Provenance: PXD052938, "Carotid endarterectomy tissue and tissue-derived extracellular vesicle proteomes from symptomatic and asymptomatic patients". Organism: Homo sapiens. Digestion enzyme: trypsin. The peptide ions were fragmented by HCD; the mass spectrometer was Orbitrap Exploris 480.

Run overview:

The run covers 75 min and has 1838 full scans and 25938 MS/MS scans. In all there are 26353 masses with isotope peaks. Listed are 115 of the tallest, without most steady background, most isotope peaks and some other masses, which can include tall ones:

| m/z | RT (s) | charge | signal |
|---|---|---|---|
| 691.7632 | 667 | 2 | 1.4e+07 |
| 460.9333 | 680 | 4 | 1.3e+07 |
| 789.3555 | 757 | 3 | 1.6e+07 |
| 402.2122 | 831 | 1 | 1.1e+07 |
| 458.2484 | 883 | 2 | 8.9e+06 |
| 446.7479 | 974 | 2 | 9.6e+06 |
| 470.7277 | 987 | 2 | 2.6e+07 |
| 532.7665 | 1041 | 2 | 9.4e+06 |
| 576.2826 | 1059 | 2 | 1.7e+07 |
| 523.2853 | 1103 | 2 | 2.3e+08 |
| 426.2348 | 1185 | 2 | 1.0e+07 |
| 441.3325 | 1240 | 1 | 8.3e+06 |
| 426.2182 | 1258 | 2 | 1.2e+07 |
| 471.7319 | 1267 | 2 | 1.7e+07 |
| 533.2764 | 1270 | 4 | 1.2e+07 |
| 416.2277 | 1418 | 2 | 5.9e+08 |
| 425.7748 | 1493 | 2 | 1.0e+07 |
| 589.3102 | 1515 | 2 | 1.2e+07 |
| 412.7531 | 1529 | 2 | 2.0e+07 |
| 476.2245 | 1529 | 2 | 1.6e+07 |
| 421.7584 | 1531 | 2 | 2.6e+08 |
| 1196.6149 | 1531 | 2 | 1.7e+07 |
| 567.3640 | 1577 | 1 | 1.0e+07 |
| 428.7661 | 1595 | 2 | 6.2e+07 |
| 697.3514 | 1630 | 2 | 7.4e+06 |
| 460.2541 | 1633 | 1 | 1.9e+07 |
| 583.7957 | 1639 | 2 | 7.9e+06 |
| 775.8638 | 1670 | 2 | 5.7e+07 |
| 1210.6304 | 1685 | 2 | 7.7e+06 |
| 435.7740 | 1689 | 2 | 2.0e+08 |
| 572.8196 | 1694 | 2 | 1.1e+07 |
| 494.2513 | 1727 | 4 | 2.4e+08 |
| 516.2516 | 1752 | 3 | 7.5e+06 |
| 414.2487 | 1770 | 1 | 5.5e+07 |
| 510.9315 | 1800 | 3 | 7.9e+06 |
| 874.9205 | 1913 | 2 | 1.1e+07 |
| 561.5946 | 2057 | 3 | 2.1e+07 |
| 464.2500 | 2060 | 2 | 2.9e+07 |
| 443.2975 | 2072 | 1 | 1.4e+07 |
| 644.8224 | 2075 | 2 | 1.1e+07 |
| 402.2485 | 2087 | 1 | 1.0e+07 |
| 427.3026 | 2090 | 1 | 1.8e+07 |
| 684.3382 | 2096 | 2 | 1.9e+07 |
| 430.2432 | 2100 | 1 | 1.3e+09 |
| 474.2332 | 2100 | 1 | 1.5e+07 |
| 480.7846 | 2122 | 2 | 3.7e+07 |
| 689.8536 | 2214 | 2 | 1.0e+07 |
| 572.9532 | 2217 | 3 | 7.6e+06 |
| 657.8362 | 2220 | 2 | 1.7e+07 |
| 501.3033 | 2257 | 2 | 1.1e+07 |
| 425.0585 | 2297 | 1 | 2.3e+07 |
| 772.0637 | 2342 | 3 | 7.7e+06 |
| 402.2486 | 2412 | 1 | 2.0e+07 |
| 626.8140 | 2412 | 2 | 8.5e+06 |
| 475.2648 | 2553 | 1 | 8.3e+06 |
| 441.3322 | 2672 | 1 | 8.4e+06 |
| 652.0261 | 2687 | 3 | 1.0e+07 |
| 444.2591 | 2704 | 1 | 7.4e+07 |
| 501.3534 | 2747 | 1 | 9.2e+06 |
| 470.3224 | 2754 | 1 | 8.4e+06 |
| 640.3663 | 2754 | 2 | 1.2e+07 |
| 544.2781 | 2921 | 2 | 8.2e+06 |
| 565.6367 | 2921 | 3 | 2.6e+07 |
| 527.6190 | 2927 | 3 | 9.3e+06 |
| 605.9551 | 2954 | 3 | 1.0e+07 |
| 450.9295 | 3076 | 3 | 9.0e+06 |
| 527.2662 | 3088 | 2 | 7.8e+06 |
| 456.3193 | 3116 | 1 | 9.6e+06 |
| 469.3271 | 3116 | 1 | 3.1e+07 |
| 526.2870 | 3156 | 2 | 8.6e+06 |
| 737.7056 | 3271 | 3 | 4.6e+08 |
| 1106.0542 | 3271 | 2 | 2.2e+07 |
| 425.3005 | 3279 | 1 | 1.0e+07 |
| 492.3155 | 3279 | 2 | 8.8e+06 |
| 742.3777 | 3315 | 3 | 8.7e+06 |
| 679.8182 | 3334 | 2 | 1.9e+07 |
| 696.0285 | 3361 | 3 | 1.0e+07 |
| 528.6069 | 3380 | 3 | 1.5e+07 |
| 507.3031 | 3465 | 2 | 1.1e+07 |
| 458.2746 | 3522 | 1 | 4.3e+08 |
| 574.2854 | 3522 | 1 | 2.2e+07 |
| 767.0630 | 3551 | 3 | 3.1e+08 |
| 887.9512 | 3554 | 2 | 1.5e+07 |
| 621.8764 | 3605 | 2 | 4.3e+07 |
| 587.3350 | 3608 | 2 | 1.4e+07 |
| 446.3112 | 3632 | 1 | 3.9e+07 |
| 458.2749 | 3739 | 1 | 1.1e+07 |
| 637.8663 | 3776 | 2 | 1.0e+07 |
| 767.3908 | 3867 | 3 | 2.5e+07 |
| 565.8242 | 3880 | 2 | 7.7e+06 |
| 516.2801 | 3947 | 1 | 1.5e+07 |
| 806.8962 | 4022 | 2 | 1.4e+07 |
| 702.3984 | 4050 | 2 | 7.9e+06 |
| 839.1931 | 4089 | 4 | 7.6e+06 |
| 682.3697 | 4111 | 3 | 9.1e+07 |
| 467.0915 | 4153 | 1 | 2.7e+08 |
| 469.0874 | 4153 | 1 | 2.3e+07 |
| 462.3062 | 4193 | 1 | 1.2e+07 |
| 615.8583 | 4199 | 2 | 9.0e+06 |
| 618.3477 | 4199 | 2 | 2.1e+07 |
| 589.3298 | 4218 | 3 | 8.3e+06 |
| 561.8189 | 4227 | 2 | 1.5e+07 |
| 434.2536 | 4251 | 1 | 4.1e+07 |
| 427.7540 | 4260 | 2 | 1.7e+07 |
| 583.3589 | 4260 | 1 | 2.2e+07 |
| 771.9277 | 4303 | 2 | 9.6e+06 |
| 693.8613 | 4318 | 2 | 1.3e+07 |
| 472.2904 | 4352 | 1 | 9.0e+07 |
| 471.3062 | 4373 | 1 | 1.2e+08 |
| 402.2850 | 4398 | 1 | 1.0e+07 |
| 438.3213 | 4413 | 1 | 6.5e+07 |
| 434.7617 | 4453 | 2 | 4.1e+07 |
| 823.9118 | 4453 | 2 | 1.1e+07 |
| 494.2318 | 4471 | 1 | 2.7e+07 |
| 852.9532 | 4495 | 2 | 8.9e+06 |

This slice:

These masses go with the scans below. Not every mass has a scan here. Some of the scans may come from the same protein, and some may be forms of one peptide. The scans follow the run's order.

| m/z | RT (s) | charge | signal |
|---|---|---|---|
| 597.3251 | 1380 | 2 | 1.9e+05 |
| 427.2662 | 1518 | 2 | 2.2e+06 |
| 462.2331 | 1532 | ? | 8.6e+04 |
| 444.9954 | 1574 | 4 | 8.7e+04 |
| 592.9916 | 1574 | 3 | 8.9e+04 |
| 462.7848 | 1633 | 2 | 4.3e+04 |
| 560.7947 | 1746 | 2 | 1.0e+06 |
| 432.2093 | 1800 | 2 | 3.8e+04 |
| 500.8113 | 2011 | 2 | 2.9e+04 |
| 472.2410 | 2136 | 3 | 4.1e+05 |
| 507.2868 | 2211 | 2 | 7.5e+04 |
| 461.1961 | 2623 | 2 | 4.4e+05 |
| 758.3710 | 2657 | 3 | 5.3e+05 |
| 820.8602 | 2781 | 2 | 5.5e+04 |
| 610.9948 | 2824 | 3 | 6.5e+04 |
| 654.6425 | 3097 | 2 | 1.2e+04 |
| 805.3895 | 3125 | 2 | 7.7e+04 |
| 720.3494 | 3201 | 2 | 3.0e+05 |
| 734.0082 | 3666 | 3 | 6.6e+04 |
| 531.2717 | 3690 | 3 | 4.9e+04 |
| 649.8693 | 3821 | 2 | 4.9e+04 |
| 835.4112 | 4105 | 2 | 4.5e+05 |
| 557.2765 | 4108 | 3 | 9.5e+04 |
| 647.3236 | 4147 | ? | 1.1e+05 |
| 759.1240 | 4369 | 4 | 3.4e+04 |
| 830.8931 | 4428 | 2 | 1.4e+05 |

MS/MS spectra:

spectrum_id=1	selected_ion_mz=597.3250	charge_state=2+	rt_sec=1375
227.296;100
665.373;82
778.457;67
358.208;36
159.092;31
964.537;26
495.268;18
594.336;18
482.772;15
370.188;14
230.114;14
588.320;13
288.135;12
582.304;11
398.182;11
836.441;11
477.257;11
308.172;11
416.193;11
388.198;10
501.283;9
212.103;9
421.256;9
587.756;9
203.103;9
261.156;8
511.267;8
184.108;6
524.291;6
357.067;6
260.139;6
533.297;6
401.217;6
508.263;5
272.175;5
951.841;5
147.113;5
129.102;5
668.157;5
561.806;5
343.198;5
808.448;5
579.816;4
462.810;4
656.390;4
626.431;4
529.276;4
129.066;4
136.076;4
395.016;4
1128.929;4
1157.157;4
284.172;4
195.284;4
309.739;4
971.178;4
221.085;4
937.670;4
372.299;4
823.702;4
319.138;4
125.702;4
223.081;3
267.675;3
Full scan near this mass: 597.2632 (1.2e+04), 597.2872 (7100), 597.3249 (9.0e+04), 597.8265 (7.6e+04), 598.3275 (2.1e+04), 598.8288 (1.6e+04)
Fragment annotation: 129.066 [b2], 129.102 [y1-H2O], 147.113 [y1], 159.092 [imm(W)], 212.103 [b3-H2O], 230.114 [b3], 260.139 [TW-CO internal], 261.156 [y2], 288.135 [TW internal], 308.172 [AVH internal], 358.208 [y3], 388.198 [a4], 398.182 [b4-H2O], 401.217 [TWL internal], 416.193 [b4], 421.256 [LAVH internal], 477.257 [y4-H2O], 482.772 [y8 2+], 495.268 [y4], 501.283 [a5], 511.267 [b5-H2O], 524.291 [y9-H2O 2+], 529.276 [b5], 533.297 [y9 2+], 561.806 [y10 2+], 582.304 [b6-H2O], 588.320 [precursor-H2O 2+], 594.336 [y5], 665.373 [y6], 778.457 [y7], 808.448 [a8], 836.441 [b8], 964.537 [y8]
Ranking:
1. AGTWLAVHPNK	0.99
Source protein: Sushi domain-containing protein 2 (SUSD2, Q9UGT4)

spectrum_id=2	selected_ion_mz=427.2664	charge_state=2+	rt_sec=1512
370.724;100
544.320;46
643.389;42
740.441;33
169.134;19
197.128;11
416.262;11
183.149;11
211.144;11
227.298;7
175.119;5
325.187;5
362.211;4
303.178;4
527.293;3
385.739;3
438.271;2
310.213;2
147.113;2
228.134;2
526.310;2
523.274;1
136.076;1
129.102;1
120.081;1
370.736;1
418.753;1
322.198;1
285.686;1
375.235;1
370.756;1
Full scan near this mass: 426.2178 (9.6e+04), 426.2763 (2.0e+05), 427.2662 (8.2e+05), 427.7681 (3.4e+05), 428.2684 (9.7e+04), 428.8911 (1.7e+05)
Fragment annotation: 169.134 [PV-CO internal], 175.119 [y1], 183.149 [a2], 197.128 [PV internal], 211.144 [b2], 228.134 [VQ internal], 303.178 [y2], 310.213 [b3], 322.198 [y5 2+], 325.187 [PVQ internal], 362.211 [y6-NH3 2+], 370.724 [y6 2+], 416.262 [y3], 418.753 [precursor-NH3 2+], 438.271 [b4], 526.310 [y4-H2O], 527.293 [y4-NH3], 544.320 [y4], 643.389 [y5], 740.441 [y6]
Ranking:
1. LPVQLQR	0.85
2. IPVQLQR	0.10
I/L variants: identical fragment masses.
Source protein: Stomatin (STOM, P27105) (or a close relative)

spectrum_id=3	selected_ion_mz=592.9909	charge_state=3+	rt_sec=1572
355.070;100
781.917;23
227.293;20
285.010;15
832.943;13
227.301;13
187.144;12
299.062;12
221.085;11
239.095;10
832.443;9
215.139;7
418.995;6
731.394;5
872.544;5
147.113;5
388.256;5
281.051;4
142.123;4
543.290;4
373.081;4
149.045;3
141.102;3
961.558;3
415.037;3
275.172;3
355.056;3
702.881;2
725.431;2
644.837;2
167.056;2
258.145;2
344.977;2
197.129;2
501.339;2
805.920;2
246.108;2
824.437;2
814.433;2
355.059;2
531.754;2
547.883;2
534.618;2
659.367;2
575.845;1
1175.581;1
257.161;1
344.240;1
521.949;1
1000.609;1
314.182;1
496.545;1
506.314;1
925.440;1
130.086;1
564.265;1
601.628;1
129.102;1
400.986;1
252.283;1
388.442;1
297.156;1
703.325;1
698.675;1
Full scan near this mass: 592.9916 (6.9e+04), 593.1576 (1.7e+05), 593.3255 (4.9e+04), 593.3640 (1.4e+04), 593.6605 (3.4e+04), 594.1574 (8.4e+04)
Fragment annotation: 129.102 [y1-H2O], 130.086 [y1-NH3], 147.113 [y1], 187.144 [a2], 197.129 [b2-H2O], 215.139 [b2], 246.108 [TGS internal], 257.161 [y2-H2O], 258.145 [y2-NH3], 275.172 [y2], 388.256 [y3], 501.339 [y4], 659.367 [y11 2+], 702.881 [y12 2+], 703.325 [b7], 725.431 [y6], 731.394 [y13 2+], 781.917 [y14 2+], 832.443 [y15 2+], 832.943 [y15 2+ isotope], 961.558 [y8]
Ranking:
1. ITTGSENLHVSHILQK	0.99
Source protein: Glia-derived nexin (SERPINE2, P07093)

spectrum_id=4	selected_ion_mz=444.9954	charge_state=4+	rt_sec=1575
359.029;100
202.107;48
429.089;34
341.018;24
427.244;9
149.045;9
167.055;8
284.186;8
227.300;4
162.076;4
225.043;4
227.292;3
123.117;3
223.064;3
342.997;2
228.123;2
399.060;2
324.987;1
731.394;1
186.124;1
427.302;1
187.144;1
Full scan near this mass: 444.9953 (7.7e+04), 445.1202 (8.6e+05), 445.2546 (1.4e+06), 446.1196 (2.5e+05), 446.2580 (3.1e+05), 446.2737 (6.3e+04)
Fragment annotation: 187.144 [a2], 731.394 [y13 2+]
Ranking:
1. ITTGSENLHVSHILQK	0.60
Source protein: Glia-derived nexin (SERPINE2, P07093), if the peptide is right

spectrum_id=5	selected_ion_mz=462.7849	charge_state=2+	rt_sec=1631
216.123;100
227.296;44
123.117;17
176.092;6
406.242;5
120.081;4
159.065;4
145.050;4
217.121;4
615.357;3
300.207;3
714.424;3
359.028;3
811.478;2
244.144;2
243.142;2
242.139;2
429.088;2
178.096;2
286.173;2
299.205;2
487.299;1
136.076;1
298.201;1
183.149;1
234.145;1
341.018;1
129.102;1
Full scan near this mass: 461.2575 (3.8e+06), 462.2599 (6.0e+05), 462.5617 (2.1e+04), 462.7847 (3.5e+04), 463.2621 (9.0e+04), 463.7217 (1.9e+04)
Compared with scan 2, this peptide measures about 71.04 Da heavier. Shifted by that mass, divided by the ion's charge: that scan's y3 to 487.299 (y4 here), y4 to 615.357 (y5 here), y5 to 714.424 (y6 here), y6 to 811.478 (y7 here), y6 2+ to 406.242 (y7 2+ here).
Fragment annotation: 183.149 [a2], 406.242 [y7 2+], 487.299 [y4], 615.357 [y5], 714.424 [y6], 811.478 [y7]
Ranking:
1. LPVQLQRA	0.90
Source protein: Stomatin (STOM, P27105)

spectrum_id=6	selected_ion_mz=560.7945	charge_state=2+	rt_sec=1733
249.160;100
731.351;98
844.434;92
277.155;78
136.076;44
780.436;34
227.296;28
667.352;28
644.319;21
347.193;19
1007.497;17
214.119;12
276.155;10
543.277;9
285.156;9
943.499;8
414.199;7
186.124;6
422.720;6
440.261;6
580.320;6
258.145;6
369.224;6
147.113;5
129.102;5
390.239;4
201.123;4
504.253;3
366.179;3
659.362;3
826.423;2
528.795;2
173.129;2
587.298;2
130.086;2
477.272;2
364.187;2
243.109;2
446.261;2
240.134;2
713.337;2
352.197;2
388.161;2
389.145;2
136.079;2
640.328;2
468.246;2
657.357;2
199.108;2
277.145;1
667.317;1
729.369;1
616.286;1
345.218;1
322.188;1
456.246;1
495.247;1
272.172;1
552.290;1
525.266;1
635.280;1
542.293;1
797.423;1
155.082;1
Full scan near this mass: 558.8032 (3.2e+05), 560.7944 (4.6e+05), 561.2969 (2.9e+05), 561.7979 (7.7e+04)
Fragment annotation: 136.076 [imm(Y)], 173.129 [IS-CO internal], 201.123 [IS internal], 240.134 [ISG-H2O internal], 249.160 [a2], 258.145 [ISG internal], 272.172 [y2], 277.155 [b2], 352.197 [y3-NH3], 364.187 [YIS internal], 366.179 [y7 2+], 369.224 [y3], 390.239 [b3], 422.720 [y8 2+], 440.261 [y4], 477.272 [b4], 495.247 [y9-H2O 2+], 504.253 [y9 2+], 528.795 [precursor-CH4SO 2+], 580.320 [y6-CH4SO], 587.298 [y5], 644.319 [y6], 667.352 [y7-CH4SO], 713.337 [y7-H2O], 731.351 [y7], 780.436 [y8-CH4SO], 826.423 [y8-H2O], 844.434 [y8], 943.499 [y9-CH4SO], 1007.497 [y9]
Ranking:
1. IYISGM[Oxidation]APRP	0.99
Source protein: Vitronectin (VTN, P04004)

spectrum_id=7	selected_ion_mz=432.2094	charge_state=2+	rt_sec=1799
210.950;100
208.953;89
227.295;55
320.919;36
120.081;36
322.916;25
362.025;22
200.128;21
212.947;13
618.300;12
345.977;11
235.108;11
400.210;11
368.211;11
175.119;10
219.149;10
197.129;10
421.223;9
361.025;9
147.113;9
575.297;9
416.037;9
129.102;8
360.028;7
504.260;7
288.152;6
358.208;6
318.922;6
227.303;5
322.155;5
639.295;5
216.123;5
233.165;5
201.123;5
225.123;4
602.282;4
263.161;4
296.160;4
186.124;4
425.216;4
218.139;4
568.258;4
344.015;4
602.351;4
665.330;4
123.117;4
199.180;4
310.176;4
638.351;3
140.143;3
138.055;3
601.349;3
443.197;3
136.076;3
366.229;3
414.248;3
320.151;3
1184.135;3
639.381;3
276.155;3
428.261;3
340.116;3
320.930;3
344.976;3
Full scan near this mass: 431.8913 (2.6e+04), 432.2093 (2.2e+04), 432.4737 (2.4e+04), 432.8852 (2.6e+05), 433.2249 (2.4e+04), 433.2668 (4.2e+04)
Fragment annotation: 175.119 [y1], 197.129 [a2], 225.123 [b2], 288.152 [y5-CH4SO 2+], 296.160 [b3], 320.151 [y5 2+], 322.155 [y2], 400.210 [precursor-CH4SO 2+], 421.223 [y3], 443.197 [b4], 504.260 [y4-CH4SO], 568.258 [y4], 575.297 [y5-CH4SO], 639.295 [y5]
Ranking:
1. [Gln->pyro-Glu]-QLAM[Oxidation]VM[Oxidation]R	0.90
Source protein: Glia-derived nexin (SERPINE2, P07093)

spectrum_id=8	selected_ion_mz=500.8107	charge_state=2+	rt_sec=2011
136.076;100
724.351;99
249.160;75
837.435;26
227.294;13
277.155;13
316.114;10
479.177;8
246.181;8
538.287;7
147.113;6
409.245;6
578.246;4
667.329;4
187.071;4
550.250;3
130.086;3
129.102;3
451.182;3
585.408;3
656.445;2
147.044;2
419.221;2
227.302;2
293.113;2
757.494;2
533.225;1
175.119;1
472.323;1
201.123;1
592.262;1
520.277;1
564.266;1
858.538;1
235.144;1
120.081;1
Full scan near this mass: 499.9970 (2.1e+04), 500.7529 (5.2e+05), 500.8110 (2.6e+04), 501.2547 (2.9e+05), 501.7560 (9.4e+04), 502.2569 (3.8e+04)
Fragment annotation: 175.119 [y1], 472.323 [y4], 585.408 [y5], 656.445 [y6], 757.494 [y7], 858.538 [y8]
Ranking:
1. AATTAILIAR	0.90
Source protein: Glia-derived nexin (SERPINE2, P07093)

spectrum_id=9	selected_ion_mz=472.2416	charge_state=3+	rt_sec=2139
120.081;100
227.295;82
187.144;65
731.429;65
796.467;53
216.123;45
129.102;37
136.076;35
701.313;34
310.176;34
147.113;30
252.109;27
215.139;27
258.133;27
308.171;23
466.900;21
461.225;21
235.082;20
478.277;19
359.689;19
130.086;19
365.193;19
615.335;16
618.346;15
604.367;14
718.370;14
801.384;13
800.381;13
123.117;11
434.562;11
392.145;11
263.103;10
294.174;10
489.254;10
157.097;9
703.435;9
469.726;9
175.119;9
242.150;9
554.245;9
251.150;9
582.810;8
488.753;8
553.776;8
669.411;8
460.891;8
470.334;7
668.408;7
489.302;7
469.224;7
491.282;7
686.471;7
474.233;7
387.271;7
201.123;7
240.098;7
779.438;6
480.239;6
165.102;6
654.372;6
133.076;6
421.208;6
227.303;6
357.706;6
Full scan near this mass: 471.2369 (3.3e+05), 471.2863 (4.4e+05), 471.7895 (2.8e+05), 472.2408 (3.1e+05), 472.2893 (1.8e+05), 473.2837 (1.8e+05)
Fragment annotation: 120.081 [imm(F)], 129.102 [y1-H2O], 130.086 [y1-NH3], 136.076 [imm(Y)], 147.113 [y1], 235.082 [b2-NH3], 252.109 [b2], 308.171 [b5 2+], 310.176 [y2], 357.706 [b6 2+], 365.193 [b3], 392.145 [FDE internal], 421.208 [y3-H2O], 469.224 [y7 2+], 478.277 [b4], 480.239 [b8-NH3 2+], 488.753 [b8 2+], 489.254 [b8 2+ isotope], 554.245 [y4], 615.335 [b5], 701.313 [y5], 800.381 [y6], 801.384 [y6 isotope]
Ranking:
1. NHLLHVFDEYK	0.99
Source protein: Annexin A4 (ANXA4, P09525)

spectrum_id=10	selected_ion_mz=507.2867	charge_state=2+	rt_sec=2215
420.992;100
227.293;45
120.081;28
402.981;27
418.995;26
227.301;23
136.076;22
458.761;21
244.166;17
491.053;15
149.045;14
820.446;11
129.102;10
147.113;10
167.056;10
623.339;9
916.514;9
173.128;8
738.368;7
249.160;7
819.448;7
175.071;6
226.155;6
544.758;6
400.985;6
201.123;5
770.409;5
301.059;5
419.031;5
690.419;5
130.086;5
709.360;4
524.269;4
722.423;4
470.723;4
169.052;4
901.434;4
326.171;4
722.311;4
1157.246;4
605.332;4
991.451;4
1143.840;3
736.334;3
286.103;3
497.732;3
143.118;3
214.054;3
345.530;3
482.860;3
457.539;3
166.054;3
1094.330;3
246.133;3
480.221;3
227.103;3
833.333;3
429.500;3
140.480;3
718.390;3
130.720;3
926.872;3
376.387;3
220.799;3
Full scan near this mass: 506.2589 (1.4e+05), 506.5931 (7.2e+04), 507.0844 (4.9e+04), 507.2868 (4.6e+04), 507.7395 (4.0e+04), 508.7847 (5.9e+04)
Fragment annotation: 120.081 [imm(F)], 129.102 [y1-H2O], 130.086 [y1-NH3], 147.113 [y1], 226.155 [y2-H2O], 244.166 [y2], 326.171 [PEV internal], 458.761 [y8 2+], 524.269 [b5], 605.332 [b6-H2O], 623.339 [b6], 690.419 [y6], 770.409 [b7], 916.514 [y8]
Ranking:
1. PPEVTVFPK	0.99
Source protein: HLA class II histocompatibility antigen, DP alpha 1 chain (HLA-DPA1, P20036)

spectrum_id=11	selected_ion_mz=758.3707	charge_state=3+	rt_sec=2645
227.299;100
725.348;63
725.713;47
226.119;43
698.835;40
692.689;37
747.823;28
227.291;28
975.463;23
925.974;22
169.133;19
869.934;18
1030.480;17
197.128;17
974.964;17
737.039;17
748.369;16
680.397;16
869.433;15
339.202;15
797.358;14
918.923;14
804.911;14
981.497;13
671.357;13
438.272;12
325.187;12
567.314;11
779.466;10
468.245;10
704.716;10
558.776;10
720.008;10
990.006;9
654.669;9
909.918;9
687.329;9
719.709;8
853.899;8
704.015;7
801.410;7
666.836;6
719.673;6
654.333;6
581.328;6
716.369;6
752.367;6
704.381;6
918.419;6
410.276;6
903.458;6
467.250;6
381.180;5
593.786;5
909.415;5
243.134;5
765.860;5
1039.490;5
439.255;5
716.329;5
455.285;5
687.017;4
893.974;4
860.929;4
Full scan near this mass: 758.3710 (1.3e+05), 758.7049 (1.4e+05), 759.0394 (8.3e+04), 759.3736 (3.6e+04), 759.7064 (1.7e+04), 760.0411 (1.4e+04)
Fragment annotation: 169.133 [a2], 197.128 [b2], 226.119 [PQ internal], 243.134 [LE internal], 325.187 [b3], 339.202 [PQL internal], 381.180 [y3], 410.276 [a4], 438.272 [b4], 439.255 [EIVP internal], 455.285 [LEIV internal], 468.245 [PQLE internal], 558.776 [y9 2+], 567.314 [b5], 581.328 [PQLEI internal], 680.397 [b6], 698.835 [y12-H3PO4 2+], 725.348 [y18 3+], 725.713 [precursor-H3PO4 3+], 737.039 [precursor-CH4SO 3+], 747.823 [y12 2+], 748.369 [y13-H3PO4 2+], 752.367 [precursor-H2O 3+], 779.466 [b7], 797.358 [y13 2+], 804.911 [y14-H3PO4 2+], 853.899 [y14 2+], 869.433 [b15-H2O 2+], 869.934 [b15-H2O 2+ isotope], 909.415 [y15-H2O 2+], 909.918 [y15-H2O 2+ isotope], 918.419 [y15 2+], 925.974 [y16-H3PO4 2+], 974.964 [y16 2+], 975.463 [y16 2+ isotope], 990.006 [y17-H3PO4 2+], 1030.480 [y17-NH3 2+]
Ranking:
1. VPQLEIVPNS[Phospho]AEERLHSM[Oxidation]K	0.80
Source protein: Alpha-S1-casein (CSN1S1, P02662, Bos taurus), a common contaminant, if the peptide is right

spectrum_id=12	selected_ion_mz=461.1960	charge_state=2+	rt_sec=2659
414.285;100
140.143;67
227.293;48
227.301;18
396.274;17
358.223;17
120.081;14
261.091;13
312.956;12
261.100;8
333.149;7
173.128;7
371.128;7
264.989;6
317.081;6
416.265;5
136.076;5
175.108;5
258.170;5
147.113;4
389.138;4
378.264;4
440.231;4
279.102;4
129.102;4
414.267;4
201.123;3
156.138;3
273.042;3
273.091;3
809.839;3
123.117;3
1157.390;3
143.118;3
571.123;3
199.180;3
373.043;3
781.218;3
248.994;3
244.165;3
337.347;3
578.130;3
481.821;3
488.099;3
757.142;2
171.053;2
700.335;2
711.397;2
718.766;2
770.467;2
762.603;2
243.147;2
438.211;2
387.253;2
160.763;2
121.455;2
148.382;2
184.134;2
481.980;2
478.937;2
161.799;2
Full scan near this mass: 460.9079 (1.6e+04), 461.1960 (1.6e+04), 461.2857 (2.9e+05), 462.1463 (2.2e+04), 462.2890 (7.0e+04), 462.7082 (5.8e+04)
Fragment annotation: no ion series assigned
Ranking: no reliable match

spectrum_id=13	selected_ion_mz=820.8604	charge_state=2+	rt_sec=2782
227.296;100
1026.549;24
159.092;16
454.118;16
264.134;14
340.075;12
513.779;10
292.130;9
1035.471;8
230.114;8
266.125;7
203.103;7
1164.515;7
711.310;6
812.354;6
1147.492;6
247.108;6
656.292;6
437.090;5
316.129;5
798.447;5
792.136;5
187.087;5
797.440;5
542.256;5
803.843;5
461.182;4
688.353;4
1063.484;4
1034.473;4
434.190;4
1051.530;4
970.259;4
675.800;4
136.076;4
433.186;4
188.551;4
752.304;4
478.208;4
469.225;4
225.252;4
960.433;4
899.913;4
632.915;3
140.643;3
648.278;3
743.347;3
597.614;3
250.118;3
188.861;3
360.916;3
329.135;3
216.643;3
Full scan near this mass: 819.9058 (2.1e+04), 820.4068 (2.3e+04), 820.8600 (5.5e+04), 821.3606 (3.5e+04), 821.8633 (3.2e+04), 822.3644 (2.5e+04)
Fragment annotation: 136.076 [imm(Y)], 159.092 [imm(W)], 203.103 [y2], 264.134 [a2], 292.130 [b2], 461.182 [b3-NH3], 478.208 [b3], 743.347 [y6], 752.304 [b5-H2O], 812.354 [precursor-NH3 2+], 1034.473 [y8]
Ranking:
1. QYWEYQFQHQPS	0.75
Source protein: Vitronectin (VTN, P04004), if the peptide is right

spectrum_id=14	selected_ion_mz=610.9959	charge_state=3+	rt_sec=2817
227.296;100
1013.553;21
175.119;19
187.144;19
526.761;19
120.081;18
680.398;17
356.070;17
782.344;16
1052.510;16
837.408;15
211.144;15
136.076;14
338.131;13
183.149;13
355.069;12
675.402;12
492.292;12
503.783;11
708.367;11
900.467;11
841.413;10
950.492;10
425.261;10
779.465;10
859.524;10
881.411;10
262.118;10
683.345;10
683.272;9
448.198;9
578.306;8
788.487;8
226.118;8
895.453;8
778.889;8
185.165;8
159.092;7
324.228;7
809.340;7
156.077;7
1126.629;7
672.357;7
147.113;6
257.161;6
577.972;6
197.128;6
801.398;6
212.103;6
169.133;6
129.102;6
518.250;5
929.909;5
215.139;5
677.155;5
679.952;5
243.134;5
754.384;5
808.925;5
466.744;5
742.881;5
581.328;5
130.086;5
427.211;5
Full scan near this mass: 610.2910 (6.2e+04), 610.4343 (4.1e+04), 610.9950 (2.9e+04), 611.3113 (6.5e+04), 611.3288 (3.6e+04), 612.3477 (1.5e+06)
Fragment annotation: 156.077 [y1], 169.133 [a2], 197.128 [b2], 425.261 [y3], 518.250 [y9-NH3 2+], 526.761 [y9 2+], 577.972 [y15 3+], 578.306 [y15 3+ isotope], 680.398 [b6], 683.345 [y5], 754.384 [y6], 779.465 [b7], 808.925 [y14-H2O 2+], 841.413 [y7], 1052.510 [y9]
Ranking:
1. VPQLEIVPNSAEERLH	0.99
Source protein: Alpha-S1-casein (CSN1S1, P02662, Bos taurus), a common contaminant

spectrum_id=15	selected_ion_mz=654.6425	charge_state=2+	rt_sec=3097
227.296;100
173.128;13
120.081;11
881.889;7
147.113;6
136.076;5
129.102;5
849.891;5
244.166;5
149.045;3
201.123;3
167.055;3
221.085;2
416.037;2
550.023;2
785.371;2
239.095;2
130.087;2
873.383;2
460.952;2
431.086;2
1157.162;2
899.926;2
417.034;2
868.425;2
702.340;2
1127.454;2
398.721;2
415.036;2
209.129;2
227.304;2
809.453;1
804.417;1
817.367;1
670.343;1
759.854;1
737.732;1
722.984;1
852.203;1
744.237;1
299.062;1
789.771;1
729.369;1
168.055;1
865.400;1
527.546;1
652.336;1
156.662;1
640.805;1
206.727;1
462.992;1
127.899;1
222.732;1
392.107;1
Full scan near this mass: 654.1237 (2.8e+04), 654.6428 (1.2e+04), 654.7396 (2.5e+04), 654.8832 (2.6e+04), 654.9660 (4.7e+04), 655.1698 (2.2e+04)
Fragment annotation: no ion series assigned
Ranking: unassigned

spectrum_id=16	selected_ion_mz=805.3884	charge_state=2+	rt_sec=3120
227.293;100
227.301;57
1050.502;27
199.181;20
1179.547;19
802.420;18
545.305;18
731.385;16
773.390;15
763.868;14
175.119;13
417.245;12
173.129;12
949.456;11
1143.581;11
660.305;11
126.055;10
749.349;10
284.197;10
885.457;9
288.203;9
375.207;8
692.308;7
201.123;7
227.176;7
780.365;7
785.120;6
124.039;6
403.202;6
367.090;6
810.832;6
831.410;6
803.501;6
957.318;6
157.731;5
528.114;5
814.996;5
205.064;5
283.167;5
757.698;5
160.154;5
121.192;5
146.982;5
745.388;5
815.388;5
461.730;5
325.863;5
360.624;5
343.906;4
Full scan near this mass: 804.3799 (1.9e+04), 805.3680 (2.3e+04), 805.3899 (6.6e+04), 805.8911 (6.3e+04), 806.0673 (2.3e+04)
Fragment annotation: 175.119 [y1], 199.181 [a2], 227.176 [b2], 284.197 [b3], 288.203 [y2], 417.245 [y3], 545.305 [y4], 660.305 [y11-CH4SO 2+], 692.308 [y11 2+], 731.385 [y5], 773.390 [precursor-CH4SO 2+], 802.420 [y6], 885.457 [y7-CH4SO], 949.456 [y7], 1050.502 [y8], 1179.547 [y9]
Ranking:
1. LLGM[Oxidation]ETM[Oxidation]AWQEIR	0.99
Source protein: Complement C2 (C2, P06681)

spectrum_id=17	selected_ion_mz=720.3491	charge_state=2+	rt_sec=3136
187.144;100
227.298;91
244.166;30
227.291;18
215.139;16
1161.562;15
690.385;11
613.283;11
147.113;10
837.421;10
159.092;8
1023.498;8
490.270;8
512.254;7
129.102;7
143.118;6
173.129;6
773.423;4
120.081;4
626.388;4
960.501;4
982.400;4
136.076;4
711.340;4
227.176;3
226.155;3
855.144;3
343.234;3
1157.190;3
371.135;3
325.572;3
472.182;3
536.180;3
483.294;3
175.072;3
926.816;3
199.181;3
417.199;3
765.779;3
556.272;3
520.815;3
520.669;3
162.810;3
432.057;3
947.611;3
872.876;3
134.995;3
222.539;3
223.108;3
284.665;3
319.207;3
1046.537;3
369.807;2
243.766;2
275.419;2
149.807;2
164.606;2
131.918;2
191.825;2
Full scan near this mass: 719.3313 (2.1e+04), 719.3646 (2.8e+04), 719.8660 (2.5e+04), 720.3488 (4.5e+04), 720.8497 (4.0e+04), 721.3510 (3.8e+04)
Fragment annotation: 129.102 [y1-H2O], 147.113 [y1], 159.092 [imm(W)], 187.144 [a2], 215.139 [b2], 226.155 [y2-H2O], 244.166 [y2], 343.234 [y3], 417.199 [b4], 490.270 [y4], 512.254 [y8 2+], 536.180 [DSWM[Oxidation] internal], 613.283 [y10 2+], 626.388 [y6-CH4SO], 690.385 [y6], 711.340 [precursor-H2O 2+], 773.423 [y7-CH4SO], 837.421 [y7], 1023.498 [y8], 1046.537 [y9-CH4SO], 1161.562 [y10-CH4SO]
Ranking:
1. TIDSWM[Oxidation]SIM[Oxidation]VPK	0.99
Source protein: Glia-derived nexin (SERPINE2, P07093)

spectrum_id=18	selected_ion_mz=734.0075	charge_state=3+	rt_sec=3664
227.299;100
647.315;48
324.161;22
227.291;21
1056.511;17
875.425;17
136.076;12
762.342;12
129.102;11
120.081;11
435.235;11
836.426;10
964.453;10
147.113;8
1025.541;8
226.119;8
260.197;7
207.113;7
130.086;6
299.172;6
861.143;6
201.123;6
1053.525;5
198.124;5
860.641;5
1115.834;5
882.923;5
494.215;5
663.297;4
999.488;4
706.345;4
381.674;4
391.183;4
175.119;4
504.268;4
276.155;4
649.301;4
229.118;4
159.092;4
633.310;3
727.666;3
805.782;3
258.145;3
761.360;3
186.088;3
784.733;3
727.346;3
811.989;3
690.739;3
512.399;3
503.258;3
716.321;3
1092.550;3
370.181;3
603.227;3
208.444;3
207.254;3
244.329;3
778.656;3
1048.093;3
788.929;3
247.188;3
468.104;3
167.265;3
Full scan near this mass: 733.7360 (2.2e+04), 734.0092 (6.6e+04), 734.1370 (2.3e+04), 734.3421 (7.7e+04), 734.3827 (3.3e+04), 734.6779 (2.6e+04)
Fragment annotation: 120.081 [imm(F)], 136.076 [imm(Y)], 159.092 [imm(W)], 175.119 [y1], 324.161 [y5 2+], 381.674 [y6 2+], 435.235 [y3], 647.315 [y5], 663.297 [b11 2+], 762.342 [y6], 875.425 [y7], 882.923 [y14 2+], 964.453 [y15 2+]
Ranking:
1. GSQYWRFEDGVLDPDYPR	0.90
Source protein: Vitronectin (VTN, P04004)

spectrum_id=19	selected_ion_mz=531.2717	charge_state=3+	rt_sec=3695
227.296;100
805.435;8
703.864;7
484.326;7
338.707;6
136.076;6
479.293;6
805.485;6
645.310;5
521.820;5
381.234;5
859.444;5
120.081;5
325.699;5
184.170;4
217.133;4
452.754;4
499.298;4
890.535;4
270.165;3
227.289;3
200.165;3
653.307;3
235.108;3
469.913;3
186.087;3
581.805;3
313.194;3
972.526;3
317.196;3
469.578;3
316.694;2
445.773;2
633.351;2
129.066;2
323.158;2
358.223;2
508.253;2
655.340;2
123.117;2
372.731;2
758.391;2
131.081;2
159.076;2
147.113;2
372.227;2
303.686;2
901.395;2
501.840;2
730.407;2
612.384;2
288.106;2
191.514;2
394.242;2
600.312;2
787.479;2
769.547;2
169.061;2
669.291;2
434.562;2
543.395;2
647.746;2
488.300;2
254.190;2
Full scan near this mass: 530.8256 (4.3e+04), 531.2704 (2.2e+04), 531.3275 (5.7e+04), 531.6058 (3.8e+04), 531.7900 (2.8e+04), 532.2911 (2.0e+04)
Fragment annotation: 120.081 [imm(F)], 169.061 [b2-NH3], 186.087 [b2], 323.158 [y5 2+], 469.578 [y11 3+], 469.913 [y11 3+ isotope], 508.253 [y4], 581.805 [y9 2+], 645.310 [y5], 655.340 [y10 2+], 703.864 [y11 2+], 758.391 [y6], 859.444 [y7], 972.526 [y8]
Ranking:
1. GQPFW[Trp->Kynurenin]LTLHFEGR	0.40
Source protein: Protein-glutamine gamma-glutamyltransferase 2 (TGM2, P21980), if the peptide is right

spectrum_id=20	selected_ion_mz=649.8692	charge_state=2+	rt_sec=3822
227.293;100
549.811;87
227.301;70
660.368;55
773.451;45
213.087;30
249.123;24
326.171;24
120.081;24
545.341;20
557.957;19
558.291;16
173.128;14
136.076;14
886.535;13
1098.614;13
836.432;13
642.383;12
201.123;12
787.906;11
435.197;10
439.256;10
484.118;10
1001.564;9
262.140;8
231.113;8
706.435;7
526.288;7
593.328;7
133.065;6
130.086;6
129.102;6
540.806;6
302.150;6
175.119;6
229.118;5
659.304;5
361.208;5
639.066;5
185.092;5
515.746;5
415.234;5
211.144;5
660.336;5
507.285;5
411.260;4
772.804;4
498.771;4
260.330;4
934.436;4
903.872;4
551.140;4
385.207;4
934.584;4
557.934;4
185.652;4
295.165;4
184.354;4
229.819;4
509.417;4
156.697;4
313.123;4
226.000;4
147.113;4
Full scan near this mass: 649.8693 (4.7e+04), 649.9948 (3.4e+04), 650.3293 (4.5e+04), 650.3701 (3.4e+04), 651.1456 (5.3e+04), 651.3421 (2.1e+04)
Fragment annotation: 173.128 [a2], 175.119 [y1], 201.123 [b2], 326.171 [PDL internal], 385.207 [IDGV internal], 439.256 [PDLI internal], 526.288 [b5], 540.806 [y10-H2O 2+], 545.341 [y5], 549.811 [y10 2+], 593.328 [y11 2+], 660.368 [y6], 773.451 [y7], 886.535 [y8], 1001.564 [y9], 1098.614 [y10]
Ranking:
1. LSPDLIDGVLTR	0.99
Source protein: Glia-derived nexin (SERPINE2, P07093)

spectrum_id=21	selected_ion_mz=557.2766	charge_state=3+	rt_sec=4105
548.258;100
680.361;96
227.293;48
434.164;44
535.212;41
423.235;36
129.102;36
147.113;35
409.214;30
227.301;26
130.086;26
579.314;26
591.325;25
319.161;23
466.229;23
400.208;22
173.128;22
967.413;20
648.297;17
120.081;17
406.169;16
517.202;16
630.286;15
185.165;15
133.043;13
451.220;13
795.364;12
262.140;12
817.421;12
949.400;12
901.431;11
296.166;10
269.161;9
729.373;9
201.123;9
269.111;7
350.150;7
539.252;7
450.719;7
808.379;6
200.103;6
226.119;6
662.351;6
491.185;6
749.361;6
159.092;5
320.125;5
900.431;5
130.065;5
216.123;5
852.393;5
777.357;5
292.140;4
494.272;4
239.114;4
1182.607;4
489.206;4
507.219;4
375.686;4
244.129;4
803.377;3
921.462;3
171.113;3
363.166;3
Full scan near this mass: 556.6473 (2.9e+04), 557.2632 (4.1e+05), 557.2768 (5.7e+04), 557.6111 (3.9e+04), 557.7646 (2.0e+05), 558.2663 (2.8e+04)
Fragment annotation: 133.043 [imm(C(cam))], 159.092 [imm(W)], 173.128 [a2], 201.123 [b2], 269.161 [y2], 296.166 [y6 2+], 423.235 [y4], 494.272 [y5], 591.325 [y6], 749.361 [b6], 808.379 [y8], 921.462 [y9]
Ranking:
1. SIAQYWLGC[Carbamidomethyl]PAPGHL	0.90
Source protein: Vitronectin (VTN, P04004)

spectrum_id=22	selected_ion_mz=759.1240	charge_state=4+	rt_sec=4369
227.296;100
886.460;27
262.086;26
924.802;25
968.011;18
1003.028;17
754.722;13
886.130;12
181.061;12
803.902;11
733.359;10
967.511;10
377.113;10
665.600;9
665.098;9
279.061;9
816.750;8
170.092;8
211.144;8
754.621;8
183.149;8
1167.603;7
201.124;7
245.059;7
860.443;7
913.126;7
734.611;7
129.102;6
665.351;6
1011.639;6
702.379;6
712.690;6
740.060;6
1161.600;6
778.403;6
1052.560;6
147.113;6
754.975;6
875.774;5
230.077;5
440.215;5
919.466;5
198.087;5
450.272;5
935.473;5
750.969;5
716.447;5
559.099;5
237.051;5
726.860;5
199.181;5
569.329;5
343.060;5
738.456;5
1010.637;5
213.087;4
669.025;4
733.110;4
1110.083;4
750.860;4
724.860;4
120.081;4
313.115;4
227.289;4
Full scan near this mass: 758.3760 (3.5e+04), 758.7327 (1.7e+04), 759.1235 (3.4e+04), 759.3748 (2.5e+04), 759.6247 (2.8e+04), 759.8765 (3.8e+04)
Fragment annotation: 120.081 [imm(F)], 129.102 [y1-H2O], 147.113 [y1], 198.087 [b2-CH4SO], 245.059 [b2-NH3], 262.086 [b2], 313.115 [b3-CH4SO], 377.113 [b3], 440.215 [DPLN internal], 450.272 [y3], 665.098 [y23 4+], 665.351 [y23 4+ isotope], 665.600 [y23 4+ 2nd isotope], 669.025 [y17 3+], 726.860 [y12-NH3 2+], 740.060 [y19 3+], 754.621 [precursor-H2O 4+], 778.403 [y20 3+], 803.902 [y13 2+], 860.443 [y14 2+], 886.460 [y23 3+], 924.802 [y24 3+], 967.511 [y16 2+], 968.011 [y16 2+ isotope], 1003.028 [y17 2+], 1052.560 [y18 2+]
Ranking:
1. NM[Oxidation]DPLNDNVATLLHQSSDRFVAELW[Trp->Kynurenin]K	0.40
Source protein: Myosin-10 (MYH10, P35580), if the peptide is right

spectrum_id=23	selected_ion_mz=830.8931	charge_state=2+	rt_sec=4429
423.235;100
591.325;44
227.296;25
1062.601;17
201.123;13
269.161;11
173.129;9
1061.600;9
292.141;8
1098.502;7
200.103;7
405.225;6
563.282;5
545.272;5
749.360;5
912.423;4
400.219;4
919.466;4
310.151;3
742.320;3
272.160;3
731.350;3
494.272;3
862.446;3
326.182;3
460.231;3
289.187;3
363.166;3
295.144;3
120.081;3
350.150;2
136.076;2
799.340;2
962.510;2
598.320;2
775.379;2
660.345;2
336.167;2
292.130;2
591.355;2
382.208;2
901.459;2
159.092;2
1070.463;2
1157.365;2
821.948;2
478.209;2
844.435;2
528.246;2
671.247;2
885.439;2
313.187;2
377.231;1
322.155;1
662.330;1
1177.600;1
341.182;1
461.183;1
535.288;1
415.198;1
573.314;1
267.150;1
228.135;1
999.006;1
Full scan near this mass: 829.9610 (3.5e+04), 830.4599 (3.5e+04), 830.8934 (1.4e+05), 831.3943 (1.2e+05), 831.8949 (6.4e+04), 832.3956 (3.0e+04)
Against scan 21, the neutral mass is about 9.04 Da lighter. The peaks in common include scan 21's b2, b6, y2, y4, y5 and y6. Shifted by that mass: that scan's y8 to 799.340, y9 to 912.423.
Fragment annotation: 136.076 [imm(Y)], 159.092 [imm(W)], 173.129 [a2], 200.103 [AQ internal], 201.123 [b2], 269.161 [y2], 272.160 [b3], 292.130 [QY internal], 292.141 [PGH internal], 313.187 [IAQ internal], 322.155 [YW-CO internal], 326.182 [y3], 350.150 [YW internal], 363.166 [AQY internal], 382.208 [b4-H2O], 400.219 [b4], 405.225 [y4-H2O], 423.235 [y4], 460.231 [PAPGH internal], 478.209 [QYW internal], 494.272 [y5], 535.288 [a5], 545.272 [b5-H2O], 563.282 [b5], 591.325 [y6], 731.350 [b6-H2O], 742.320 [y7], 749.360 [b6], 799.340 [y8], 844.435 [b7-H2O], 862.446 [b7], 901.459 [b8-H2O], 912.423 [y9], 919.466 [b8], 1070.463 [b9], 1098.502 [y10]
Ranking:
1. SIAQYWLGC[Trioxidation]PAPGHL	0.90
Source protein: Vitronectin (VTN, P04004)

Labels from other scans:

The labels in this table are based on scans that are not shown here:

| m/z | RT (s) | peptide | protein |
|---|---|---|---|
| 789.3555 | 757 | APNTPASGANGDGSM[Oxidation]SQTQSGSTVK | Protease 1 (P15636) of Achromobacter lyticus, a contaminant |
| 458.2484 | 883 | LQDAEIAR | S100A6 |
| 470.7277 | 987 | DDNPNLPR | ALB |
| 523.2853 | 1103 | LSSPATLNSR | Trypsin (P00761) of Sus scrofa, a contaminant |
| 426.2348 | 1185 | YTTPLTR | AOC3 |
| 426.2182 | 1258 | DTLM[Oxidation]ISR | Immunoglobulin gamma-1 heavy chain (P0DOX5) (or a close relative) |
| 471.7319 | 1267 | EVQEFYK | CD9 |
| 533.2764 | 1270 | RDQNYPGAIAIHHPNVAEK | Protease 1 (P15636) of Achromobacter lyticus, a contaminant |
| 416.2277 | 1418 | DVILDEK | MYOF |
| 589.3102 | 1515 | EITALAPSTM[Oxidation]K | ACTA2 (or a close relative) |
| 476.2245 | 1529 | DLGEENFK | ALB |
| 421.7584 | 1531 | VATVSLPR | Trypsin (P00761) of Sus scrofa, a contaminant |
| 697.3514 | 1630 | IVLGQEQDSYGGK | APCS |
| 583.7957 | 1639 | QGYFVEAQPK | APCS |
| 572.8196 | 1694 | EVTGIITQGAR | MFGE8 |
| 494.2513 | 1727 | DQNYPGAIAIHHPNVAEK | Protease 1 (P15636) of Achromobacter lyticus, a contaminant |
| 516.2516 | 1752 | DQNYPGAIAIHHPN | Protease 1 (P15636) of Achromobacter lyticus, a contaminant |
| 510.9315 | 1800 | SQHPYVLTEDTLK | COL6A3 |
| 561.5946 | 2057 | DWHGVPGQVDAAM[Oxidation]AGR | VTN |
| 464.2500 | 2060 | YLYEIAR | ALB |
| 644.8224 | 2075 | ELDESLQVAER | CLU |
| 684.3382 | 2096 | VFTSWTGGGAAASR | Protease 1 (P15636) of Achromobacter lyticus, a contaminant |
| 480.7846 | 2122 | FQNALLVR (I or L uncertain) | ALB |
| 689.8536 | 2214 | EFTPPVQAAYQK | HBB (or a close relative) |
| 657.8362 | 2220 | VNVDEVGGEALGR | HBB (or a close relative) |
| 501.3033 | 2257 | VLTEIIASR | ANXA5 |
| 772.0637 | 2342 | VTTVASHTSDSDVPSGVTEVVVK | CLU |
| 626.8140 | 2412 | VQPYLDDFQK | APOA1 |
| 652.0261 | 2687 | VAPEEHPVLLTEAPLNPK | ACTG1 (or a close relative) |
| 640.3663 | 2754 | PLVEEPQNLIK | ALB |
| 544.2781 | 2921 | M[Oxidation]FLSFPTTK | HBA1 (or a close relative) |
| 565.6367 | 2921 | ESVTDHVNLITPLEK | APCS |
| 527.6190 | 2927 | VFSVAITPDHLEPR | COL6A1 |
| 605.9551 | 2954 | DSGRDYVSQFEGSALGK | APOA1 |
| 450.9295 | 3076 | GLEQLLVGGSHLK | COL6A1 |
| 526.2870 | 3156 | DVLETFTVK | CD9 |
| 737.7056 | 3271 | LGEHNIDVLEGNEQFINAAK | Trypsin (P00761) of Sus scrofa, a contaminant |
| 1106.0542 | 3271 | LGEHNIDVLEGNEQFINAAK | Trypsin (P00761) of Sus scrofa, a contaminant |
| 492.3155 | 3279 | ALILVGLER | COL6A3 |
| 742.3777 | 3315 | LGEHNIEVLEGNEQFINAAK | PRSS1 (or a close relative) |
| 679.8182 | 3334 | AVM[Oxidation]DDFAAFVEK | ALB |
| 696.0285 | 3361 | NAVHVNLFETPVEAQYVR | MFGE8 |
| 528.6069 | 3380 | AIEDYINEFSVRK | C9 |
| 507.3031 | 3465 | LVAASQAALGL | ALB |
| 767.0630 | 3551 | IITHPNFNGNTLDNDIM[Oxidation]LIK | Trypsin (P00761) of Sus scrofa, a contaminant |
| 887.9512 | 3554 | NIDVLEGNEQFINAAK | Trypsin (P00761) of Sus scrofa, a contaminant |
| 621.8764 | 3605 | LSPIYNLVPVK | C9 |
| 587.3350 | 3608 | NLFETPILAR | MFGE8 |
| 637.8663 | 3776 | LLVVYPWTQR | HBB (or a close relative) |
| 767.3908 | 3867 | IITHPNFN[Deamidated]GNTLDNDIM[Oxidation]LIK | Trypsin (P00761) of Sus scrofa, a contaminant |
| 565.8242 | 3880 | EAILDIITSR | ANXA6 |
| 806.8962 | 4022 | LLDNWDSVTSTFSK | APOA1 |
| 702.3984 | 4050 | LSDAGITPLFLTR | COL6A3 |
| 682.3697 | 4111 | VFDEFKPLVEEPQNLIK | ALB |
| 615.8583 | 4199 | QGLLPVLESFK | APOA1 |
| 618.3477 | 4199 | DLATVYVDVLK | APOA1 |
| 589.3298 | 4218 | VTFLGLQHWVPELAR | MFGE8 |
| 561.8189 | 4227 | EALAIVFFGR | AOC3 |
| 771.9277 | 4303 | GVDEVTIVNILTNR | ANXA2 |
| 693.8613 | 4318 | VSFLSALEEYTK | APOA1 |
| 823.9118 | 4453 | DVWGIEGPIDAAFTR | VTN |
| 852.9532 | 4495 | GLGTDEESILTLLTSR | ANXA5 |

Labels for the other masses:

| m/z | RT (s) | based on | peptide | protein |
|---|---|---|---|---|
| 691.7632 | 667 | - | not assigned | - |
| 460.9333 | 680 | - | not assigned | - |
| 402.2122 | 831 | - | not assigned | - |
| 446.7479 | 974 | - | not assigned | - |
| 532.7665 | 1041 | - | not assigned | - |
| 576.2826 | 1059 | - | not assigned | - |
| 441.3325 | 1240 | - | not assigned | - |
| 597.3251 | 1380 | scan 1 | AGTWLAVHPNK | SUSD2 |
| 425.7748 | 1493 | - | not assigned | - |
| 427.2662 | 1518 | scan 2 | LPVQLQR | STOM (or a close relative) |
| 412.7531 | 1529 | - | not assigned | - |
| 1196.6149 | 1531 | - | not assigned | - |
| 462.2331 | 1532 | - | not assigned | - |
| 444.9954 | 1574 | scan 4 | ITTGSENLHVSHILQK (uncertain) | SERPINE2, if the peptide is right |
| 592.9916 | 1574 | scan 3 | ITTGSENLHVSHILQK | SERPINE2 |
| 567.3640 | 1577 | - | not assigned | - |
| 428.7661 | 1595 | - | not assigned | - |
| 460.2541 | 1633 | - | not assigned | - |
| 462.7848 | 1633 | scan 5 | LPVQLQRA | STOM |
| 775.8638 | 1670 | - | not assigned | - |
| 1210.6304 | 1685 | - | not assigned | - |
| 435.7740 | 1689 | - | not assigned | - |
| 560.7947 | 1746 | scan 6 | IYISGM[Oxidation]APRP | VTN |
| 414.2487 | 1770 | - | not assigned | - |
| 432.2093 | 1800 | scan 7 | [Gln->pyro-Glu]-QLAM[Oxidation]VM[Oxidation]R | SERPINE2 |
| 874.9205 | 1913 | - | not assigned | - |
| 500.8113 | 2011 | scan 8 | AATTAILIAR | SERPINE2 |
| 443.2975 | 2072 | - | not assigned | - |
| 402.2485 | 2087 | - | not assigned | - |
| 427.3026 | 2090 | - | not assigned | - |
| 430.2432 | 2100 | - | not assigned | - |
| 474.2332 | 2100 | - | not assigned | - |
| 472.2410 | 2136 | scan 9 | NHLLHVFDEYK | ANXA4 |
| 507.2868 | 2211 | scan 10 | PPEVTVFPK | HLA-DPA1 |
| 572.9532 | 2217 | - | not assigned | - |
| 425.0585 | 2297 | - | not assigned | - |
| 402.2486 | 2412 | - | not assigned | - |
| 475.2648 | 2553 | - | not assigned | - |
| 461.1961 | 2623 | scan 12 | not assigned | - |
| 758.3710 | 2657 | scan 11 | VPQLEIVPNS[Phospho]AEERLHSM[Oxidation]K (uncertain) | CSN1S1 of Bos taurus, a contaminant, if the peptide is right |
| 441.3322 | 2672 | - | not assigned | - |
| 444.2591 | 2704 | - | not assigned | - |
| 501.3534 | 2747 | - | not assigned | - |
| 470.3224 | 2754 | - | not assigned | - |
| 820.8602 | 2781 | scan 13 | QYWEYQFQHQPS (uncertain) | VTN, if the peptide is right |
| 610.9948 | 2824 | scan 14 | VPQLEIVPNSAEERLH | CSN1S1 of Bos taurus, a contaminant |
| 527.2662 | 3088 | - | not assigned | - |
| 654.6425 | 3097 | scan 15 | not assigned | - |
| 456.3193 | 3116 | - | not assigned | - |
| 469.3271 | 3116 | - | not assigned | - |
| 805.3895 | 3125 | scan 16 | LLGM[Oxidation]ETM[Oxidation]AWQEIR | C2 |
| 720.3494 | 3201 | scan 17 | TIDSWM[Oxidation]SIM[Oxidation]VPK | SERPINE2 |
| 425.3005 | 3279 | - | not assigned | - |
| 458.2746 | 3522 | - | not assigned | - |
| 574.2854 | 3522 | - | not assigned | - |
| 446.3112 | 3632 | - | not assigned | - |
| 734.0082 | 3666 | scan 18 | GSQYWRFEDGVLDPDYPR | VTN |
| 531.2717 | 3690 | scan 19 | GQPFW[Trp->Kynurenin]LTLHFEGR (only a guess) | TGM2, if the peptide is right |
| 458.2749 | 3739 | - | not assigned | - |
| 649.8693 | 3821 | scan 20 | LSPDLIDGVLTR | SERPINE2 |
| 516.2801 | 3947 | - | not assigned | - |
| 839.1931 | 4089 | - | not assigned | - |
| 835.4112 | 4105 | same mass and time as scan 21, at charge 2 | SIAQYWLGC[Carbamidomethyl]PAPGHL | VTN |
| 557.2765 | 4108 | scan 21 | SIAQYWLGC[Carbamidomethyl]PAPGHL | VTN |
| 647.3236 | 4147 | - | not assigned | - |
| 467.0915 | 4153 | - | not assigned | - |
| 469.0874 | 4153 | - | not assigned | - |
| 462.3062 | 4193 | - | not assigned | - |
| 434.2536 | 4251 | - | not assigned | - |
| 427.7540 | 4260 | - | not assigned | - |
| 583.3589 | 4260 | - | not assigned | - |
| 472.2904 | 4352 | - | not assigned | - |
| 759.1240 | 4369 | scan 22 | NM[Oxidation]DPLNDNVATLLHQSSDRFVAELW[Trp->Kynurenin]K (only a guess) | MYH10, if the peptide is right |
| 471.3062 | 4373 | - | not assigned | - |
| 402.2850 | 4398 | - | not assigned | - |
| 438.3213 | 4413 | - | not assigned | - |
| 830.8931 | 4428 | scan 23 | SIAQYWLGC[Trioxidation]PAPGHL | VTN |
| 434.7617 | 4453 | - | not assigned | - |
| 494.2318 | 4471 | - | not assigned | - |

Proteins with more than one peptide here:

- Scans 2 and 5: 2 peptides of Stomatin (STOM, P27105). These scans cover residues 199-206 of its 288 residues. 1 of the peptides could also come from a close relative.
- Scans 3, 7, 8, 17 and 20: 5 peptides of Glia-derived nexin (SERPINE2, P07093). These scans cover residues 76-82, 169-180, 276-287, 327-342 and 356-365 of its 398 residues. Scan 4 may belong here too.
- Scans 6, 18, 21 and 23: 3 peptides of Vitronectin (VTN, P04004). These scans cover residues 224-241, 354-363 and 464-478 of its 478 residues. Scan 13 may belong here too.